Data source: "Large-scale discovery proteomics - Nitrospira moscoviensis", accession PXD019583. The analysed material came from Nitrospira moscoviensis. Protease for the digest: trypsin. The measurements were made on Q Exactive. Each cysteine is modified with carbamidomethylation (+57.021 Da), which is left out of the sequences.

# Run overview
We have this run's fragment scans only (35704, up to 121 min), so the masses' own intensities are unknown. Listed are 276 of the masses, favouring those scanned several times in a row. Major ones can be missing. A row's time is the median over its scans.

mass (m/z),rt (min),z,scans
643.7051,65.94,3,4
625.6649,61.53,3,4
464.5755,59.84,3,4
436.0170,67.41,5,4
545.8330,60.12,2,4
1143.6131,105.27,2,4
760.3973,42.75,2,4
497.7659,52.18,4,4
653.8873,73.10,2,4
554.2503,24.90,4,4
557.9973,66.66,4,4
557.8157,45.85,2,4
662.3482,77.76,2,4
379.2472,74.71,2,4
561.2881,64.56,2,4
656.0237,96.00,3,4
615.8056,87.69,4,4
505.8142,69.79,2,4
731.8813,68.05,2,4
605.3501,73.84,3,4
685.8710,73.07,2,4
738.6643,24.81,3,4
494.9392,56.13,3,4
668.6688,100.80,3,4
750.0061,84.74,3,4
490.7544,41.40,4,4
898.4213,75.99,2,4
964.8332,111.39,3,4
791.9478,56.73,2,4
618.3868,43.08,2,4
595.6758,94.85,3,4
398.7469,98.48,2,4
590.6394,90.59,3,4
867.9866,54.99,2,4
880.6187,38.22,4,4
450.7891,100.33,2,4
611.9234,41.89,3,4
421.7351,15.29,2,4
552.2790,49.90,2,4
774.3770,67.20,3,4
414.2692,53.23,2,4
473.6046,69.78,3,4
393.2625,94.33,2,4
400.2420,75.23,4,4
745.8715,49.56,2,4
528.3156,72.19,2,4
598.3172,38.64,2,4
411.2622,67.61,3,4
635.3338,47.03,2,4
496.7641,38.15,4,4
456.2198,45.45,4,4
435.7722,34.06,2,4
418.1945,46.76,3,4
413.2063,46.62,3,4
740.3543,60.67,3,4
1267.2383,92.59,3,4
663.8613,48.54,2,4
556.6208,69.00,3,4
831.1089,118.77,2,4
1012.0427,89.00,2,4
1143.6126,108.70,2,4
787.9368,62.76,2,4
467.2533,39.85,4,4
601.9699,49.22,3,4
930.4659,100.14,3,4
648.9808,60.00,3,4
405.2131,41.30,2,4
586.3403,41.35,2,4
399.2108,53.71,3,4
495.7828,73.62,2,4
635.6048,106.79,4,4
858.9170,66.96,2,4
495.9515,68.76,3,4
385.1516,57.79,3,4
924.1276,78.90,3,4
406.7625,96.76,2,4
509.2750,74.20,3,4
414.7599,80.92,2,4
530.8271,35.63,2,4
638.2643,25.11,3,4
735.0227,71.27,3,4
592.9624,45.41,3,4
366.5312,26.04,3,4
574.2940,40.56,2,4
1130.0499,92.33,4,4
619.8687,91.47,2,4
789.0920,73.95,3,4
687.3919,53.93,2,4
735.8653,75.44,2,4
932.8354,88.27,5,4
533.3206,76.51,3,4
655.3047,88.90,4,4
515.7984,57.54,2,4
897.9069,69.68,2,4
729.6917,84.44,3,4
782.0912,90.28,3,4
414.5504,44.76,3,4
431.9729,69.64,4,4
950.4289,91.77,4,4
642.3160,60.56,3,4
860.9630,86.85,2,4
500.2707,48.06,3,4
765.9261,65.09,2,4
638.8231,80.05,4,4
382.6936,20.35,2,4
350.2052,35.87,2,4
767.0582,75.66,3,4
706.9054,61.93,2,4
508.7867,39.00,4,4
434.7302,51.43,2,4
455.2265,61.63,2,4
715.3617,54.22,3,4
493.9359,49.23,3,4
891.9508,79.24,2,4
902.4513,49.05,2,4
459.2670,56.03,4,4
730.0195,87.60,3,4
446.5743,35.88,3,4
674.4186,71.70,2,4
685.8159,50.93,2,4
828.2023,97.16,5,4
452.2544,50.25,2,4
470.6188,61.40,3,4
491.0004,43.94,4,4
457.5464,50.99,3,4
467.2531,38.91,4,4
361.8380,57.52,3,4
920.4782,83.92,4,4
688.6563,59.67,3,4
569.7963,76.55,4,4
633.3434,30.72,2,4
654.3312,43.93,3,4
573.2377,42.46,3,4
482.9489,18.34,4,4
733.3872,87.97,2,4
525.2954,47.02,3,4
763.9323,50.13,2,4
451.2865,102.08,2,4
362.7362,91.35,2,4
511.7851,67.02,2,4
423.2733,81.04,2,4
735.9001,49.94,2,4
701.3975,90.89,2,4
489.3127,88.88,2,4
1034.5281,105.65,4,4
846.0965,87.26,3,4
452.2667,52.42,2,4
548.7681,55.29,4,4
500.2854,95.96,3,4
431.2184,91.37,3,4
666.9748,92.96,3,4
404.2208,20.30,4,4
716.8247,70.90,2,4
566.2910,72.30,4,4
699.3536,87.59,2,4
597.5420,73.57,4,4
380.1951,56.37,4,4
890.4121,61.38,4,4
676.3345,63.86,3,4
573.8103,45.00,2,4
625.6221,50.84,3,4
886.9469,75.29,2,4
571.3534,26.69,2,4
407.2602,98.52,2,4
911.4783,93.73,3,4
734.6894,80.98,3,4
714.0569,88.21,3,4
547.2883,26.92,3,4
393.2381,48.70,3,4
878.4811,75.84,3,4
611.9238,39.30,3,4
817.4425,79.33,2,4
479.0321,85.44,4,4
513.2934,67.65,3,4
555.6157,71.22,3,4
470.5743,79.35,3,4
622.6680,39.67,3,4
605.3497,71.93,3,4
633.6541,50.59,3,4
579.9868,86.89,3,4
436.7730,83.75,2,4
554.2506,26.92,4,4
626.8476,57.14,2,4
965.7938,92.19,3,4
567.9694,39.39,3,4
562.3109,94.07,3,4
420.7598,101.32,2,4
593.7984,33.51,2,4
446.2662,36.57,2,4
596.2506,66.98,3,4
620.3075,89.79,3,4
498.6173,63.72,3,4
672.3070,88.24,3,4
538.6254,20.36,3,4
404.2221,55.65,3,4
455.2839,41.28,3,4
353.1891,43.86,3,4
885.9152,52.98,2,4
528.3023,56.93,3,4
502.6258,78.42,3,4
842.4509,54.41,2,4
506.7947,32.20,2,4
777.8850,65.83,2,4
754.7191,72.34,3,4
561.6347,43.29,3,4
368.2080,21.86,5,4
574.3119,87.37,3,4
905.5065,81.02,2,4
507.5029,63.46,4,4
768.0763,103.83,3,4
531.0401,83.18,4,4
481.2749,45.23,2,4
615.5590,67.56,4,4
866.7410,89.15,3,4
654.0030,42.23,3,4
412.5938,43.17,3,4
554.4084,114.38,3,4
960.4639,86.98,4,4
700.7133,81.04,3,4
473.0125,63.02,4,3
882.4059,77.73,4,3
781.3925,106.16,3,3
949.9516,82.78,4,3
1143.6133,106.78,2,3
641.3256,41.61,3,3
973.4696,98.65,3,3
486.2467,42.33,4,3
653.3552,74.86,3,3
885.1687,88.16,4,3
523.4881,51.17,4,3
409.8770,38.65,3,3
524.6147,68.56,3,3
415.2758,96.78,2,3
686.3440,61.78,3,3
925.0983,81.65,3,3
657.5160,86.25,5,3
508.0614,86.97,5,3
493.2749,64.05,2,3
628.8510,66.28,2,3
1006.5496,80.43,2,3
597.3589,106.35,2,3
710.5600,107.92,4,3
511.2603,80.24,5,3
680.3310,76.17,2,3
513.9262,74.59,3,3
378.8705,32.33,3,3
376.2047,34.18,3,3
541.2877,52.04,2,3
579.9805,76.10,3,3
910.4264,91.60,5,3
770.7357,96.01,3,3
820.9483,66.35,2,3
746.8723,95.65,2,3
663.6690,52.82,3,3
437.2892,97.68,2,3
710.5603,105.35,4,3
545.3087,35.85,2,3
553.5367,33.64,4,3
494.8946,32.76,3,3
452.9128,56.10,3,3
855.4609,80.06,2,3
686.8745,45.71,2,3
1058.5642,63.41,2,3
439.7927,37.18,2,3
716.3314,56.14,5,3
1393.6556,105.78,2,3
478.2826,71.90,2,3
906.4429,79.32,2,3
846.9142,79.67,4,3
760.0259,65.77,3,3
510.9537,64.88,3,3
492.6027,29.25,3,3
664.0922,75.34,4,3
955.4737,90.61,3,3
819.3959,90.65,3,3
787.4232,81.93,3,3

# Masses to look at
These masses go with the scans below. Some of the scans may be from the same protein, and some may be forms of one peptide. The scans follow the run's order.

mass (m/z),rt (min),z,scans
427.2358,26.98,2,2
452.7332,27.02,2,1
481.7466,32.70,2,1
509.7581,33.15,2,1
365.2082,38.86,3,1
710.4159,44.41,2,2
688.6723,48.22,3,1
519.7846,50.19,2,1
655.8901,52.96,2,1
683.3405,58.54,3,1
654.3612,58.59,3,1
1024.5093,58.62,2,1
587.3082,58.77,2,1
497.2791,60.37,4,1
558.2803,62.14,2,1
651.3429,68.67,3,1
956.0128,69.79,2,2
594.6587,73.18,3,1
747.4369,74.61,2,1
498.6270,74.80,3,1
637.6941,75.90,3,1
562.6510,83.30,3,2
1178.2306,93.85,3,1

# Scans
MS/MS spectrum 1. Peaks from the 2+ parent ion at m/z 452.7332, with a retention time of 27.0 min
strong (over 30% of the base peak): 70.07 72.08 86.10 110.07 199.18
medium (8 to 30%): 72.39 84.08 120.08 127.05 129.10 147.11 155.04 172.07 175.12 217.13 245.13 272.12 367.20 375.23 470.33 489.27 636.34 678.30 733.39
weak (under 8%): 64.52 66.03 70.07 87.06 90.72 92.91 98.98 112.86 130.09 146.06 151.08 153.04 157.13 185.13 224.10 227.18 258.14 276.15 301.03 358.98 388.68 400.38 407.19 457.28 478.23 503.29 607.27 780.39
Fragment matches: P immonium 70.07, V immonium 72.08, N immonium 87.06, F immonium 120.08, b2-NH3 155.04, b2 172.07, y1 175.12, y6^2 367.20, y3 375.23, y4 489.27, y5 636.34, y6 733.39
Ranking:
  GNPFNTVR [very strong]
From: Small ribosomal subunit protein uS5 (rpsE, A0A0K2G9K2)

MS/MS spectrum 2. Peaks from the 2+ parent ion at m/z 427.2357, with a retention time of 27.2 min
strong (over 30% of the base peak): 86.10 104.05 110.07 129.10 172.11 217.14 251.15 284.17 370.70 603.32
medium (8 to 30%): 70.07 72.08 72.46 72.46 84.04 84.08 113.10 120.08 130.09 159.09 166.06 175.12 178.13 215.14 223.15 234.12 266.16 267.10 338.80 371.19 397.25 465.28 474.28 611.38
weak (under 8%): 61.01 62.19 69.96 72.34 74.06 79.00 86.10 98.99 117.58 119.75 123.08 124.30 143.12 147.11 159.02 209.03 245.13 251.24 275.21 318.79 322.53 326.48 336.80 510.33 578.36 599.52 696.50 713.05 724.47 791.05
Fragment matches: -
Ranking: not identified

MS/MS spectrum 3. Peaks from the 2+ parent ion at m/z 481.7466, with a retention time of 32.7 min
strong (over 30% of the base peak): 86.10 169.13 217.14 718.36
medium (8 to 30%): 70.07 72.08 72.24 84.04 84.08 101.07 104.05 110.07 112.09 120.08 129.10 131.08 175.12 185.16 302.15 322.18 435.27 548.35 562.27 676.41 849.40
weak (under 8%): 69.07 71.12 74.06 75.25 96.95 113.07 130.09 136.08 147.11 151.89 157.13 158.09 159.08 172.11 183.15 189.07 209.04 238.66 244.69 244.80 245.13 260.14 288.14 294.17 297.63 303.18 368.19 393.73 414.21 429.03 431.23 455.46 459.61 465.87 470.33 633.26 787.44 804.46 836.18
Fragment matches: V immonium 72.08, Q-NH3 immonium 84.04, L/I immonium 86.10, Q immonium 101.07, M immonium 104.05, R-NH3 immonium 112.09, y1-NH3 158.09, y1 175.12, int MG 189.07, a2 217.14, b2 245.13, int MGV 288.14, b3 302.15, y4-NH3 414.21, y4 431.23, y5 562.27, y7 718.36, y8 849.40
Ranking:
  IMGVMQAGR [very strong]
From: Putative Imidazolonepropionase (NITMOv2_1037, A0A0K2G946)
Probably mixed in: ASQQIIFR, 2+, precursor 481.77. Ions: b2 159.08, y2 322.18, y3 435.27, y4 548.35, y5 676.41, y6 804.46

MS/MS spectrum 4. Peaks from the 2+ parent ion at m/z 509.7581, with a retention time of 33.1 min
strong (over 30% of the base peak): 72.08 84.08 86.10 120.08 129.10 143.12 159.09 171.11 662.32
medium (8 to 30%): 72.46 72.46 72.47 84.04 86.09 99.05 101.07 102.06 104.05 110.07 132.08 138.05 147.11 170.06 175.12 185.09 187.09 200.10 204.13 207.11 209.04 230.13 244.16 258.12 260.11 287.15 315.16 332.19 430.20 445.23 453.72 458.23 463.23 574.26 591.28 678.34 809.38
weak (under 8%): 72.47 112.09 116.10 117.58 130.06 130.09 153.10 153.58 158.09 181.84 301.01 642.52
Fragment matches: V immonium 72.08, Q-NH3 immonium 84.04, K-NH3 immonium 84.08, Q immonium 101.07, M immonium 104.05, y1-H2O 129.10, y1-NH3 130.09, a2 143.12, y1 147.11, b2-H2O 153.10, W immonium 159.09, b2 171.11, y2 204.13, y3-NH3 315.16, y3 332.19, y4 463.23, y5-NH3 574.26, y5 591.28, y6 662.32
Ranking:
  VAWAQMQGK [very strong]
From: Potassium channel domain-containing protein (NITMOv2_1356, A0A0K2GA84)

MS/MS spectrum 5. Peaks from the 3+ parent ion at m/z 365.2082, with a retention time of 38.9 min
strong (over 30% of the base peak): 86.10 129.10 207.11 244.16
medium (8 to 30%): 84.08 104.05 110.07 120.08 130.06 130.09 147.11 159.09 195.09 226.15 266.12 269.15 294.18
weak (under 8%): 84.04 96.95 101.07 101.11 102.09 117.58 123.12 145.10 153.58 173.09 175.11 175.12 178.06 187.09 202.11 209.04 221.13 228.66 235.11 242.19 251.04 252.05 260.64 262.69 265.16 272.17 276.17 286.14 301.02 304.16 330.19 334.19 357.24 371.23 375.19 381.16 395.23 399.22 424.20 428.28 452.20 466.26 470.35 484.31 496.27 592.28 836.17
Fragment matches: K-NH3 immonium 84.08, L/I immonium 86.10, a2 101.07, K immonium 101.11, H immonium 110.07, y1-H2O 129.10, y1-NH3 130.09, int TA-CO 145.10, y1 147.11, W immonium 159.09, int TA 173.09, int GH 195.09, y2-H2O 226.15, y2 244.16, b3 266.12, y3 357.24, int GHW 381.16, a4 424.20, y4 428.28, b4 452.20
Ranking:
  AGHWITAIPK [very strong]
From: Putative ATP-dependent DNA helicase Lhr (NITMOv2_1042, A0A0K2G950)

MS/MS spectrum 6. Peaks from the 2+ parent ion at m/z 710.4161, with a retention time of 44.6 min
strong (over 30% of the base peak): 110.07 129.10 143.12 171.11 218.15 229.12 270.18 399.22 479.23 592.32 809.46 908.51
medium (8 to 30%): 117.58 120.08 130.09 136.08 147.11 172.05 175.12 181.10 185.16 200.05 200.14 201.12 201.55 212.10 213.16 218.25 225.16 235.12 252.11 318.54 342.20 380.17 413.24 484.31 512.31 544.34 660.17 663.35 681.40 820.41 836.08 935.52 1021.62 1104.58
Fragment matches: H immonium 110.07, y1-H2O 129.10, y1-NH3 130.09, a2 143.12, y1 147.11, b2 171.11, int LV-CO 185.16, y2-H2O 200.14, y2-NH3 201.12, int LV 213.16, y2 218.15, int VE 229.12, int HN 252.11, b3 270.18, int VEL 342.20, int GAHN 380.17, b4 399.22, a5 484.31, b5 512.31, y5 544.34, y6 681.40, y8 809.46, y10 1021.62
Ranking:
  AVVELVGAHNVIAK [very strong]
From: Small ribosomal subunit protein uS5 (rpsE, A0A0K2G9K2)

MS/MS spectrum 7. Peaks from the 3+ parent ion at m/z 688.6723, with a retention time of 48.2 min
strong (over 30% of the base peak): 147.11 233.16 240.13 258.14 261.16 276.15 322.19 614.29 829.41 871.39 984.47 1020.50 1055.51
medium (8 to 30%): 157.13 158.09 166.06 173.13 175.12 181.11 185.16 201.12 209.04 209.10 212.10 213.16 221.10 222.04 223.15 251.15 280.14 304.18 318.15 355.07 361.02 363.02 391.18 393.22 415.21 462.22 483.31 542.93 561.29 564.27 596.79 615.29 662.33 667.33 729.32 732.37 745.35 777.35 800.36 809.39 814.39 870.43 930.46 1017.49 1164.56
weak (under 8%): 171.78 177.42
Fragment matches: y1 147.11, a2 233.16, y2-H2O 258.14, b2 261.16, y2 276.15, y3 391.18, y4 462.22, y5 561.29, y6 662.33, y13-CH4SO^2 745.35, y13^2 777.35, y7 809.39, y9 1020.50
Ranking:
  FILHM[+15.9949]EEKPNFTVADEK [very strong]
From: LemA family protein (NITMOv2_4640, A0A0K2GJ93)
Probably mixed in: VLFSTPGSENAVR, 2+, precursor 688.86. Ions: y1 175.12, b2 213.16, y8 829.41, y9 930.46, y10 1017.49, y11 1164.56

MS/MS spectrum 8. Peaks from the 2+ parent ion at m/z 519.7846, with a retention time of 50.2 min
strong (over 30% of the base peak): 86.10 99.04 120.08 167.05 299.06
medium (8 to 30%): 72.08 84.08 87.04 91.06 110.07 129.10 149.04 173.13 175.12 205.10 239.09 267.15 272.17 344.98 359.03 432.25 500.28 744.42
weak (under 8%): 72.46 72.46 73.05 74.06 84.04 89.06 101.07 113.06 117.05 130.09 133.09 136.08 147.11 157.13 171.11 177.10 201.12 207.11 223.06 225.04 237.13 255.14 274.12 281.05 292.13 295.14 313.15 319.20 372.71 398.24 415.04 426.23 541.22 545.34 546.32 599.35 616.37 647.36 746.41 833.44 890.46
Fragment matches: T immonium 74.06, K-NH3 immonium 84.08, L/I immonium 86.10, F immonium 120.08, y1-H2O 129.10, y1-NH3 130.09, y1 147.11, y2-NH3 201.12, a2 267.15, b2 295.14, int PTN 313.15, y3 319.20, y7^2 372.71, int PTNL 426.23, y5 546.32, y6 647.36, y7 744.42
Ranking:
  FFPTNLTAK [very strong]
From: LemA family protein (NITMOv2_4640, A0A0K2GJ93)

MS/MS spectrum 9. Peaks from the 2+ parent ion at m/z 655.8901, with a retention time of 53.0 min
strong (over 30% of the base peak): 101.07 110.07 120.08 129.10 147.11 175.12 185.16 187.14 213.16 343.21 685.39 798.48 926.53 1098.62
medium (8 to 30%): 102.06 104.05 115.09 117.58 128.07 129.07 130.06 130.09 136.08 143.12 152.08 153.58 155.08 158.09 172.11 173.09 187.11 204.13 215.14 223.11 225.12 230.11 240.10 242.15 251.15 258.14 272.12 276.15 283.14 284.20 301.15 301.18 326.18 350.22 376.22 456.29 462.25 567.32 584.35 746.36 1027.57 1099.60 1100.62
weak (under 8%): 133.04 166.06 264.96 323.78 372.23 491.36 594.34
Fragment matches: Q immonium 101.07, int AT-H2O 155.08, y1-NH3 158.09, int AT 173.09, y1 175.12, a2 185.16, int LT-CO 187.14, b2 213.16, int LT 215.14, int TQ 230.11, int QL 242.15, int ATQ-H2O 283.14, b3 284.20, int ATQ 301.15, y3-NH3 326.18, y3 343.21, y4 456.29, y5-NH3 567.32, y5 584.35, y6 685.39, y7 798.48, y8 926.53, y9 1027.57, y10 1098.62
Ranking:
  LVATQLTQLPAR [very strong]
From: Nicotinate phosphoribosyltransferase (pncB, A0A0K2GH92)

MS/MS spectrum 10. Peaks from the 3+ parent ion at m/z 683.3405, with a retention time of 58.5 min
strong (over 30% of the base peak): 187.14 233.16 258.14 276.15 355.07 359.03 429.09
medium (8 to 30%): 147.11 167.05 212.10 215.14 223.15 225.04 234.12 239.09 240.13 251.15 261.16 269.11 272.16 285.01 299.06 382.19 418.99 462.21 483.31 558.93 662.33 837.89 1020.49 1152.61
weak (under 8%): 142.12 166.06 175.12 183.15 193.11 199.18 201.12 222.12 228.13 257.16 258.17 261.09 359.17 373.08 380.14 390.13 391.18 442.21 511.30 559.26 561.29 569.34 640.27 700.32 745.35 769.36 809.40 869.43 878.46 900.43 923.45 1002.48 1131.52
Compared with scan 7, the neutral mass is about 16.00 Da lighter. Recurring here: scan 7's y1, y2, y3, y4, y5, y6, y7 and y9. Shifted by that mass, divided by the ion's charge: scan 7's y13^2 to 769.36.
Fragment matches: y1 147.11, a2 233.16, y2-H2O 258.14, b2 261.16, int TVA 272.16, y2 276.15, int PNF 359.17, int LHM 382.19, int MEE 390.13, y3 391.18, y4 462.21, a4 483.31, b4 511.30, y14^3 558.93, y5 561.29, y6 662.33, y13^2 769.36, y7 809.40, y14^2 837.89, b7 900.43, y8 923.45, y9-H2O 1002.48, y9 1020.49
Ranking:
  FILHMEEKPNFTVADEK [very strong]
From: LemA family protein (NITMOv2_4640, A0A0K2GJ93)

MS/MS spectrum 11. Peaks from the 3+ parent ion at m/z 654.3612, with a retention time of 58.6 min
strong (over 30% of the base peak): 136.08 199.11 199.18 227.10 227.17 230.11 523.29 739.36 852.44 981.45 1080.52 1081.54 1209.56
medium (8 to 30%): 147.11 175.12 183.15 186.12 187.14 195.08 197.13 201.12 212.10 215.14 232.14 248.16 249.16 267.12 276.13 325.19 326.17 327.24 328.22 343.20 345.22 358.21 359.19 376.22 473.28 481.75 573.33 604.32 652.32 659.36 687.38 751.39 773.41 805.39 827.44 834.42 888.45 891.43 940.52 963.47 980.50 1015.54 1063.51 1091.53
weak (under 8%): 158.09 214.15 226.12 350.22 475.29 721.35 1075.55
Fragment matches: y1 147.11, b2 186.12, b3-NH3 226.12, y5 475.29, y6 604.32, y9 805.39, y11 1015.54
Ranking:
  GKGTTATLTLPLGGSEALSGK isolated at M+2 [weak]
From: Nitrogen regulation protein B (NITMOv2_3261, A0A0K2GFC7), if the peptide is right

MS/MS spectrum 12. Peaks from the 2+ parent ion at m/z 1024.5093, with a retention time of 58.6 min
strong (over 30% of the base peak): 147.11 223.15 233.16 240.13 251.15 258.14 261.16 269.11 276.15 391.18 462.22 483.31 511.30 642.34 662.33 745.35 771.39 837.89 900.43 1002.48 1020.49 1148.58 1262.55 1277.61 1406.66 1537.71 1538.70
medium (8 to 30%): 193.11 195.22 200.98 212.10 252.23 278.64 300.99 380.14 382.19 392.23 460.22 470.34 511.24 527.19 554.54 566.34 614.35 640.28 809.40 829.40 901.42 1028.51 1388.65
Same neutral mass as scan 10, at another charge and at about the same time. The peaks in common include that scan's y1, y2, y3, y4, y6, y7, y9 and y14^2.
Fragment matches: y1 147.11, int PN 212.10, int LH-CO 223.15, a2 233.16, int LH 251.15, y2-H2O 258.14, b2 261.16, int HM 269.11, y2 276.15, int LHM 382.19, y3 391.18, int PNFT 460.22, y4 462.22, a4 483.31, b4 511.30, a5 614.35, b5 642.34, y6 662.33, b6 771.39, y7 809.40, b14^2 829.40, y14^2 837.89, b7 900.43, y9-H2O 1002.48, y9 1020.49, b8 1028.51, y10 1148.58, y11 1277.61, y12-H2O 1388.65, y12 1406.66, y13 1537.71
Ranking:
  FILHMEEKPNFTVADEK [very strong]
From: LemA family protein (NITMOv2_4640, A0A0K2GJ93)

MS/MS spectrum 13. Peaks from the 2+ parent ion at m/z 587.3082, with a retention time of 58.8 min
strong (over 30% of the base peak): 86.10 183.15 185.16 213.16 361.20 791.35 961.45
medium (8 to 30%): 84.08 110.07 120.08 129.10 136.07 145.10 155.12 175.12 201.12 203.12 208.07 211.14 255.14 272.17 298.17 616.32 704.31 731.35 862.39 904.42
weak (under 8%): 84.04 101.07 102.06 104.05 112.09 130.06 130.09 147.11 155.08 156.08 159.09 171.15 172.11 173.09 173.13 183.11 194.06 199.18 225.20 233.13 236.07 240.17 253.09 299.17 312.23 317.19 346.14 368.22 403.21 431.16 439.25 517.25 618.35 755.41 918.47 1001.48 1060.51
Fragment matches: L/I immonium 86.10, M immonium 104.05, R-NH3 immonium 112.09, y1 175.12, a2 185.16, b2 213.16, y2-NH3 255.14, y2 272.17, b3 312.23, int VMD 346.14, y3 403.21, y4 517.25, y5 616.32, y6 731.35, y7 862.39, y8 961.45
Ranking:
  IVVMDVNMPR [very strong]
From: Nitrogen regulation protein B (NITMOv2_3261, A0A0K2GFC7)

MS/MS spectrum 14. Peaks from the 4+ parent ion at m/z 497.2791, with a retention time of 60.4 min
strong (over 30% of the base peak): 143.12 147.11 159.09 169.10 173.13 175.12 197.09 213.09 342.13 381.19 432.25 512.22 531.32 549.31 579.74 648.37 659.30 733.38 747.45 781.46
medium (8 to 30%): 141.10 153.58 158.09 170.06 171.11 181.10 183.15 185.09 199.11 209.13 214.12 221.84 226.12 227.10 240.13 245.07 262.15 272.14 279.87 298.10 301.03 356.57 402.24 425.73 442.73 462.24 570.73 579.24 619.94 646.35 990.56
Fragment matches: y1-NH3 158.09, y1 175.12, b2-NH3 197.09, b2 214.12, y2-NH3 272.14, int PDE 342.13, y3 402.24, y4 549.31, y5 648.37, y6 747.45, y8 990.56
Ranking:
  VNPDELSLKDKVVFINR [strong]
From: Small ribosomal subunit protein uS5 (rpsE, A0A0K2G9K2)
Probably mixed in: HSGVMFVSDVAVSR, 3+, precursor 497.58. Ions: y2 262.15, b4 381.19, y4 432.25, b5 512.22, y5 531.32, y6 646.35, b6 659.30, y7 733.38

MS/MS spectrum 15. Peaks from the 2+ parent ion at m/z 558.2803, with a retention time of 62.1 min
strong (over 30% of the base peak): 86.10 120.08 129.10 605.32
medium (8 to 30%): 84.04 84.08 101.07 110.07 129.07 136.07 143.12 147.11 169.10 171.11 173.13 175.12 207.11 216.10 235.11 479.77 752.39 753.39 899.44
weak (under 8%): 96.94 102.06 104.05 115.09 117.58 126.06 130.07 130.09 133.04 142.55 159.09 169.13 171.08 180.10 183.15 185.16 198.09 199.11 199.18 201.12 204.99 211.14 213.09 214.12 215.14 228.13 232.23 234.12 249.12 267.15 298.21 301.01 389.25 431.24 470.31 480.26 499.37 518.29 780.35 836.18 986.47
Fragment matches: E-H2O immonium 84.04, L/I immonium 86.10, a2 101.07, E immonium 102.06, F immonium 120.08, b2 129.07, y1 175.12, b3-H2O 198.09, int SF-CO 207.11, int IT 215.14, b3 216.10, int SF 235.11, y3 389.25, y4 518.29, y5 605.32, y6 752.39
Ranking:
  GASFFSEITR isolated at M+1 [very strong]
From: Putative ATP-dependent DNA helicase Lhr (NITMOv2_1042, A0A0K2G950)

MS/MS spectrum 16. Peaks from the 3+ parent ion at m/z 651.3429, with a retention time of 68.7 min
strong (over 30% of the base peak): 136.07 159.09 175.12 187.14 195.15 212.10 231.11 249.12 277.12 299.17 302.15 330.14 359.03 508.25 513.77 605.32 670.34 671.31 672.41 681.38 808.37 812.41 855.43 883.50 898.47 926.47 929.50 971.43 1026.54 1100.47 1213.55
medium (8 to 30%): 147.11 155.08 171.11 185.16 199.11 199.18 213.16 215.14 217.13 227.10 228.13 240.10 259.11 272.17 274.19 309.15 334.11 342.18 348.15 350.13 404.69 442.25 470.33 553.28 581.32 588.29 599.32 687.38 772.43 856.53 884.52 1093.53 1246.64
Fragment matches: W immonium 159.09, y1 175.12, int PPN 309.15, y8^2 513.77, y4-NH3 588.29, b5 599.32, y4 605.32, b8 855.43, a9 898.47, b9 926.47, y7 929.50, y8 1026.54
Ranking:
  VRVEDAQGAPPNIPFWR [strong]
From: Putative ATP-dependent DNA helicase Lhr (NITMOv2_1042, A0A0K2G950)
Probably mixed in: KFSDMMIEYHYGFER, 3+, precursor 651.62. Ions: y4 508.25, y5 671.31, y6 808.37, y7 971.43, y8 1100.47, y9 1213.55

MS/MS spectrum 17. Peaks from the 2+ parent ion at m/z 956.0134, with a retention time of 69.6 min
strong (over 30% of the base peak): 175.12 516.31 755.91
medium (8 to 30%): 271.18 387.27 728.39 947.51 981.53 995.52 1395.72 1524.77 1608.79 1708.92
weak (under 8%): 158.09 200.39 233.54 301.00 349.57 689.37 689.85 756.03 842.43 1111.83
Fragment matches: y1-NH3 158.09, y1 175.12, y2-NH3 271.18, y3 387.27, y4 516.31, b13-NH3^2 689.85, y6 728.39, y13^2 755.91, y7 842.43, prec-NH3^2 947.51, b13 1395.72, b14 1524.77
Ranking:
  ATLDGLTQLRNPDEVLR [strong]
From: Small ribosomal subunit protein uS5 (rpsE, A0A0K2G9K2)

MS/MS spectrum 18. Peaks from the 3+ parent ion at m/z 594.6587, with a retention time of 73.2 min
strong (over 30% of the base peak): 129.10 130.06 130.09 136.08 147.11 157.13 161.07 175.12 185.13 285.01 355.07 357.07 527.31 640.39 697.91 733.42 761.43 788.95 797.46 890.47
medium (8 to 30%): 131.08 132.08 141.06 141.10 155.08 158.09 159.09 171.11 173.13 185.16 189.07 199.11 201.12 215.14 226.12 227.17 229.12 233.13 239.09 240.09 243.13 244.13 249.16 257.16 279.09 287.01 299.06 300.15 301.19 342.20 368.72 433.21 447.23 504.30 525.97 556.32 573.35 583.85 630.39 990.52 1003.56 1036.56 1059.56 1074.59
Fragment matches: y1-NH3 158.09, a2 161.07, y1 175.12, b2 189.07, int ADL 300.15, int DLL 342.20, y9^2 527.31, y10^2 583.85, y11^2 640.39, y12^2 697.91, y13^2 733.42, y14-NH3^2 788.95, y14^2 797.46
Ranking:
  GMQADLLVIEGNPLRR [strong]
From: Putative Imidazolonepropionase (NITMOv2_1037, A0A0K2G946)
Probably mixed in: LAIEMQTLLR, 2+, precursor 594.34. Ions: b2 185.13, y5 630.39, y6 761.43, y7 890.47, y8 1003.56, y9 1074.59

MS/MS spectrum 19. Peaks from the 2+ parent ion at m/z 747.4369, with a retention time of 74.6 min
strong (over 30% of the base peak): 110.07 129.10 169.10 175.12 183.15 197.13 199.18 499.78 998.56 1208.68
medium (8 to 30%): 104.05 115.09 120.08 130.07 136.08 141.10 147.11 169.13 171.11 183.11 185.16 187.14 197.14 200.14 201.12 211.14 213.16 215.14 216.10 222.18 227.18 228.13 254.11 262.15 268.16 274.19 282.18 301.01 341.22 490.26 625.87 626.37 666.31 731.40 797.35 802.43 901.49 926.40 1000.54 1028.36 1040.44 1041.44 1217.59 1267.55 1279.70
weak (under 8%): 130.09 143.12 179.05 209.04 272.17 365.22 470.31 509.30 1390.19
Fragment matches: y1 175.12, a2 187.14, b2-H2O 197.13, b2 215.14, y2 262.15, b3-H2O 268.16, int APL 282.18, b4-H2O 365.22, y4 490.26, y9^2 499.78, y6 731.40, y7 802.43, y8 901.49, y9 998.56, y11 1208.68
Ranking:
  ITAPLPVAQLVESR [very strong]
From: Nicotinate phosphoribosyltransferase (pncB, A0A0K2GH92)
Probably mixed in: LLNLNEMGFTGER, 2+, precursor 747.37. Ions: b3 341.22, y6 666.31, y8 926.40, y9 1040.44, y11 1267.55

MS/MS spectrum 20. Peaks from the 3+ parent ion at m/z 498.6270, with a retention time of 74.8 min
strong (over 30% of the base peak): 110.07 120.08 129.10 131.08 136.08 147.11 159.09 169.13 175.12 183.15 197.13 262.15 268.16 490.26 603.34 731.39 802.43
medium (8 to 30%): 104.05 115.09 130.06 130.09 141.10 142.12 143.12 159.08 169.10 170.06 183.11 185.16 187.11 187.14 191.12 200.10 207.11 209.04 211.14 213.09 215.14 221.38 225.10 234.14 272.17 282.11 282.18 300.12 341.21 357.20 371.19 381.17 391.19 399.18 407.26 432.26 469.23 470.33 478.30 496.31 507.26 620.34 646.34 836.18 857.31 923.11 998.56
The same neutral mass as scan 19, at another charge and at about the same time. Recurring here: that scan's b2, y1, y2, y4, y6 and y9.
Fragment matches: y1 175.12, a2 187.14, b2-H2O 197.13, b2 215.14, y2 262.15, b3-H2O 268.16, int APL 282.18, y6-H2O^2 357.20, y3 391.19, int PLPV 407.26, b5-H2O 478.30, y4 490.26, b5 496.31, y5 603.34, y6 731.39, y9 998.56
Ranking:
  ITAPLPVAQLVESR [very strong]
From: Nicotinate phosphoribosyltransferase (pncB, A0A0K2GH92)

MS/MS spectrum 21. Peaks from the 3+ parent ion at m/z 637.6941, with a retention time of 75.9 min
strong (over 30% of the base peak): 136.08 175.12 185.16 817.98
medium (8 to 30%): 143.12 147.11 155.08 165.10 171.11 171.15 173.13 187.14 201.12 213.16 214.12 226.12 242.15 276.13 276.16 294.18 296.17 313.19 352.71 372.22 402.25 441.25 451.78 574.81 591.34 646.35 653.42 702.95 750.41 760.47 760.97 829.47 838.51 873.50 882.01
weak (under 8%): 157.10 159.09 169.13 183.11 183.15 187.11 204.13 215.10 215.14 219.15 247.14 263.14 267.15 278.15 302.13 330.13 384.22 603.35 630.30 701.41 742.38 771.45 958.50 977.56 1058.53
Fragment matches: y3-H2O^2 165.10, y1 175.12, b2 276.13, int DDV 330.13, y12^2 653.42, y13^2 702.95, y14^2 760.47, y14^2 M+1 760.97, y15^2 817.98, y8 838.51, y16-NH3^2 873.50, y16^2 882.01
Ranking:
  FQDDVVVLRPLPALTAR isolated at M+1 [strong]
From: Phosphatidylglycerol lysyltransferase C-terminal domain-containing protein (NITMOv2_4075, A0A0K2GHY4)

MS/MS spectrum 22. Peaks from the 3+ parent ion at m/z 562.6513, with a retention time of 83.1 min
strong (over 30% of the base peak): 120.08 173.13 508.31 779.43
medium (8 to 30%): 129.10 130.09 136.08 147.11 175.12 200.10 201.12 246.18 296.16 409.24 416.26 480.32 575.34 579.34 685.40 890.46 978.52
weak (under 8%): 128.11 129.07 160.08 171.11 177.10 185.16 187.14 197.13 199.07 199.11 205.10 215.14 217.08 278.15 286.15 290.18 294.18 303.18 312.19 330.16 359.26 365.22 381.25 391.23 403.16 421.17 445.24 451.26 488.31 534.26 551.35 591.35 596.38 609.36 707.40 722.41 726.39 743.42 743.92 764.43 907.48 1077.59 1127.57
Fragment matches: -
Ranking: no reliable match

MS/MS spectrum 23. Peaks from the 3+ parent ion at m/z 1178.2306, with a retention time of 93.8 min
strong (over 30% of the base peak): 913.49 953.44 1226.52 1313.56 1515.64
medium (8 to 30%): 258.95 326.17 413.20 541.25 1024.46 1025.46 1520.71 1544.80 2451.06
Fragment matches: int PID 326.17, int PIDS 413.20, y4 541.25, b9 913.49, y8 953.44, y9 1024.46, y9 M+1 1025.46, y11 1226.52, y12 1313.56, y14 1515.64
Ranking:
  LKELVDSGAPIDSFAIGTAMTTSSDAPSLDCAYK isolated at M+1 [weak]
From: Nicotinate phosphoribosyltransferase (pncB, A0A0K2GH92), if the peptide is right

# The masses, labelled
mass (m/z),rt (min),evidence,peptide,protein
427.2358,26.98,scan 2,unlabelled,-
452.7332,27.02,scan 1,GNPFNTVR,rpsE
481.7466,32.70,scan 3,IMGVMQAGR,Putative Imidazolonepropionase (A0A0K2G946)
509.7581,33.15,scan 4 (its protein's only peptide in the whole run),VAWAQMQGK,Potassium channel domain-containing protein (A0A0K2GA84) (rests on one peptide)
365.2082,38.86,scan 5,AGHWITAIPK,Putative ATP-dependent DNA helicase Lhr (A0A0K2G950)
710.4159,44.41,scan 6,AVVELVGAHNVIAK,rpsE
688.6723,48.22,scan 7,FILHM[+15.9949]EEKPNFTVADEK,LemA family protein (A0A0K2GJ93)
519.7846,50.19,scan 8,FFPTNLTAK,LemA family protein (A0A0K2GJ93)
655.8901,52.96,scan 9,LVATQLTQLPAR,pncB
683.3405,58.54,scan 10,FILHMEEKPNFTVADEK,LemA family protein (A0A0K2GJ93)
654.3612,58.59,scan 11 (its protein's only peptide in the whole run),GKGTTATLTLPLGGSEALSGK isolated at M+2 (only a guess),"Nitrogen regulation protein B (A0A0K2GFC7), if the peptide is right (rests on one peptide)"
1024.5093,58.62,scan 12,FILHMEEKPNFTVADEK,LemA family protein (A0A0K2GJ93)
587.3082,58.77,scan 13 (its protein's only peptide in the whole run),IVVMDVNMPR,Nitrogen regulation protein B (A0A0K2GFC7) (rests on one peptide)
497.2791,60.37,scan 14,VNPDELSLKDKVVFINR,rpsE
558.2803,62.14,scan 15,GASFFSEITR isolated at M+1,Putative ATP-dependent DNA helicase Lhr (A0A0K2G950)
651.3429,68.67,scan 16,VRVEDAQGAPPNIPFWR,Putative ATP-dependent DNA helicase Lhr (A0A0K2G950)
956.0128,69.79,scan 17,ATLDGLTQLRNPDEVLR,rpsE
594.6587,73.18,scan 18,GMQADLLVIEGNPLRR,Putative Imidazolonepropionase (A0A0K2G946)
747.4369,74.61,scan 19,ITAPLPVAQLVESR,pncB
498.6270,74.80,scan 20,ITAPLPVAQLVESR,pncB
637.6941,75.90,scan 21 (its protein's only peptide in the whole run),FQDDVVVLRPLPALTAR isolated at M+1,Phosphatidylglycerol lysyltransferase C-terminal domain-containing protein (A0A0K2GHY4) (rests on one peptide)
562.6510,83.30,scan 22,unlabelled,-
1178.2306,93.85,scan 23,LKELVDSGAPIDSFAIGTAMTTSSDAPSLDCAYK isolated at M+1 (uncertain),"pncB, if the peptide is right"

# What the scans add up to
- Scans 1, 6, 14 and 17: 4 peptides of Small ribosomal subunit protein uS5 (rpsE, A0A0K2G9K2). These scans cover residues 3-19, 112-125 and 130-154 of its 169 residues.
- Scans 3 and 18: 2 peptides of Putative Imidazolonepropionase (NITMOv2_1037, A0A0K2G946). These scans cover residues 360-375 and 385-393 of its 402 residues.
- Scans 5, 15 and 16: 3 peptides of Putative ATP-dependent DNA helicase Lhr (NITMOv2_1042, A0A0K2G950). These scans cover residues 372-381, 555-571 and 1215-1224 of its 1451 residues.
- Scans 7, 8, 10 and 12: 2 peptides of LemA family protein (NITMOv2_4640, A0A0K2GJ93). These scans cover residues 164-189 of its 199 residues.
- Scans 9, 19 and 20: 2 peptides of Nicotinate phosphoribosyltransferase (pncB, A0A0K2GH92). These scans cover residues 112-125 and 404-415 of its 457 residues. Scan 23 may belong here too.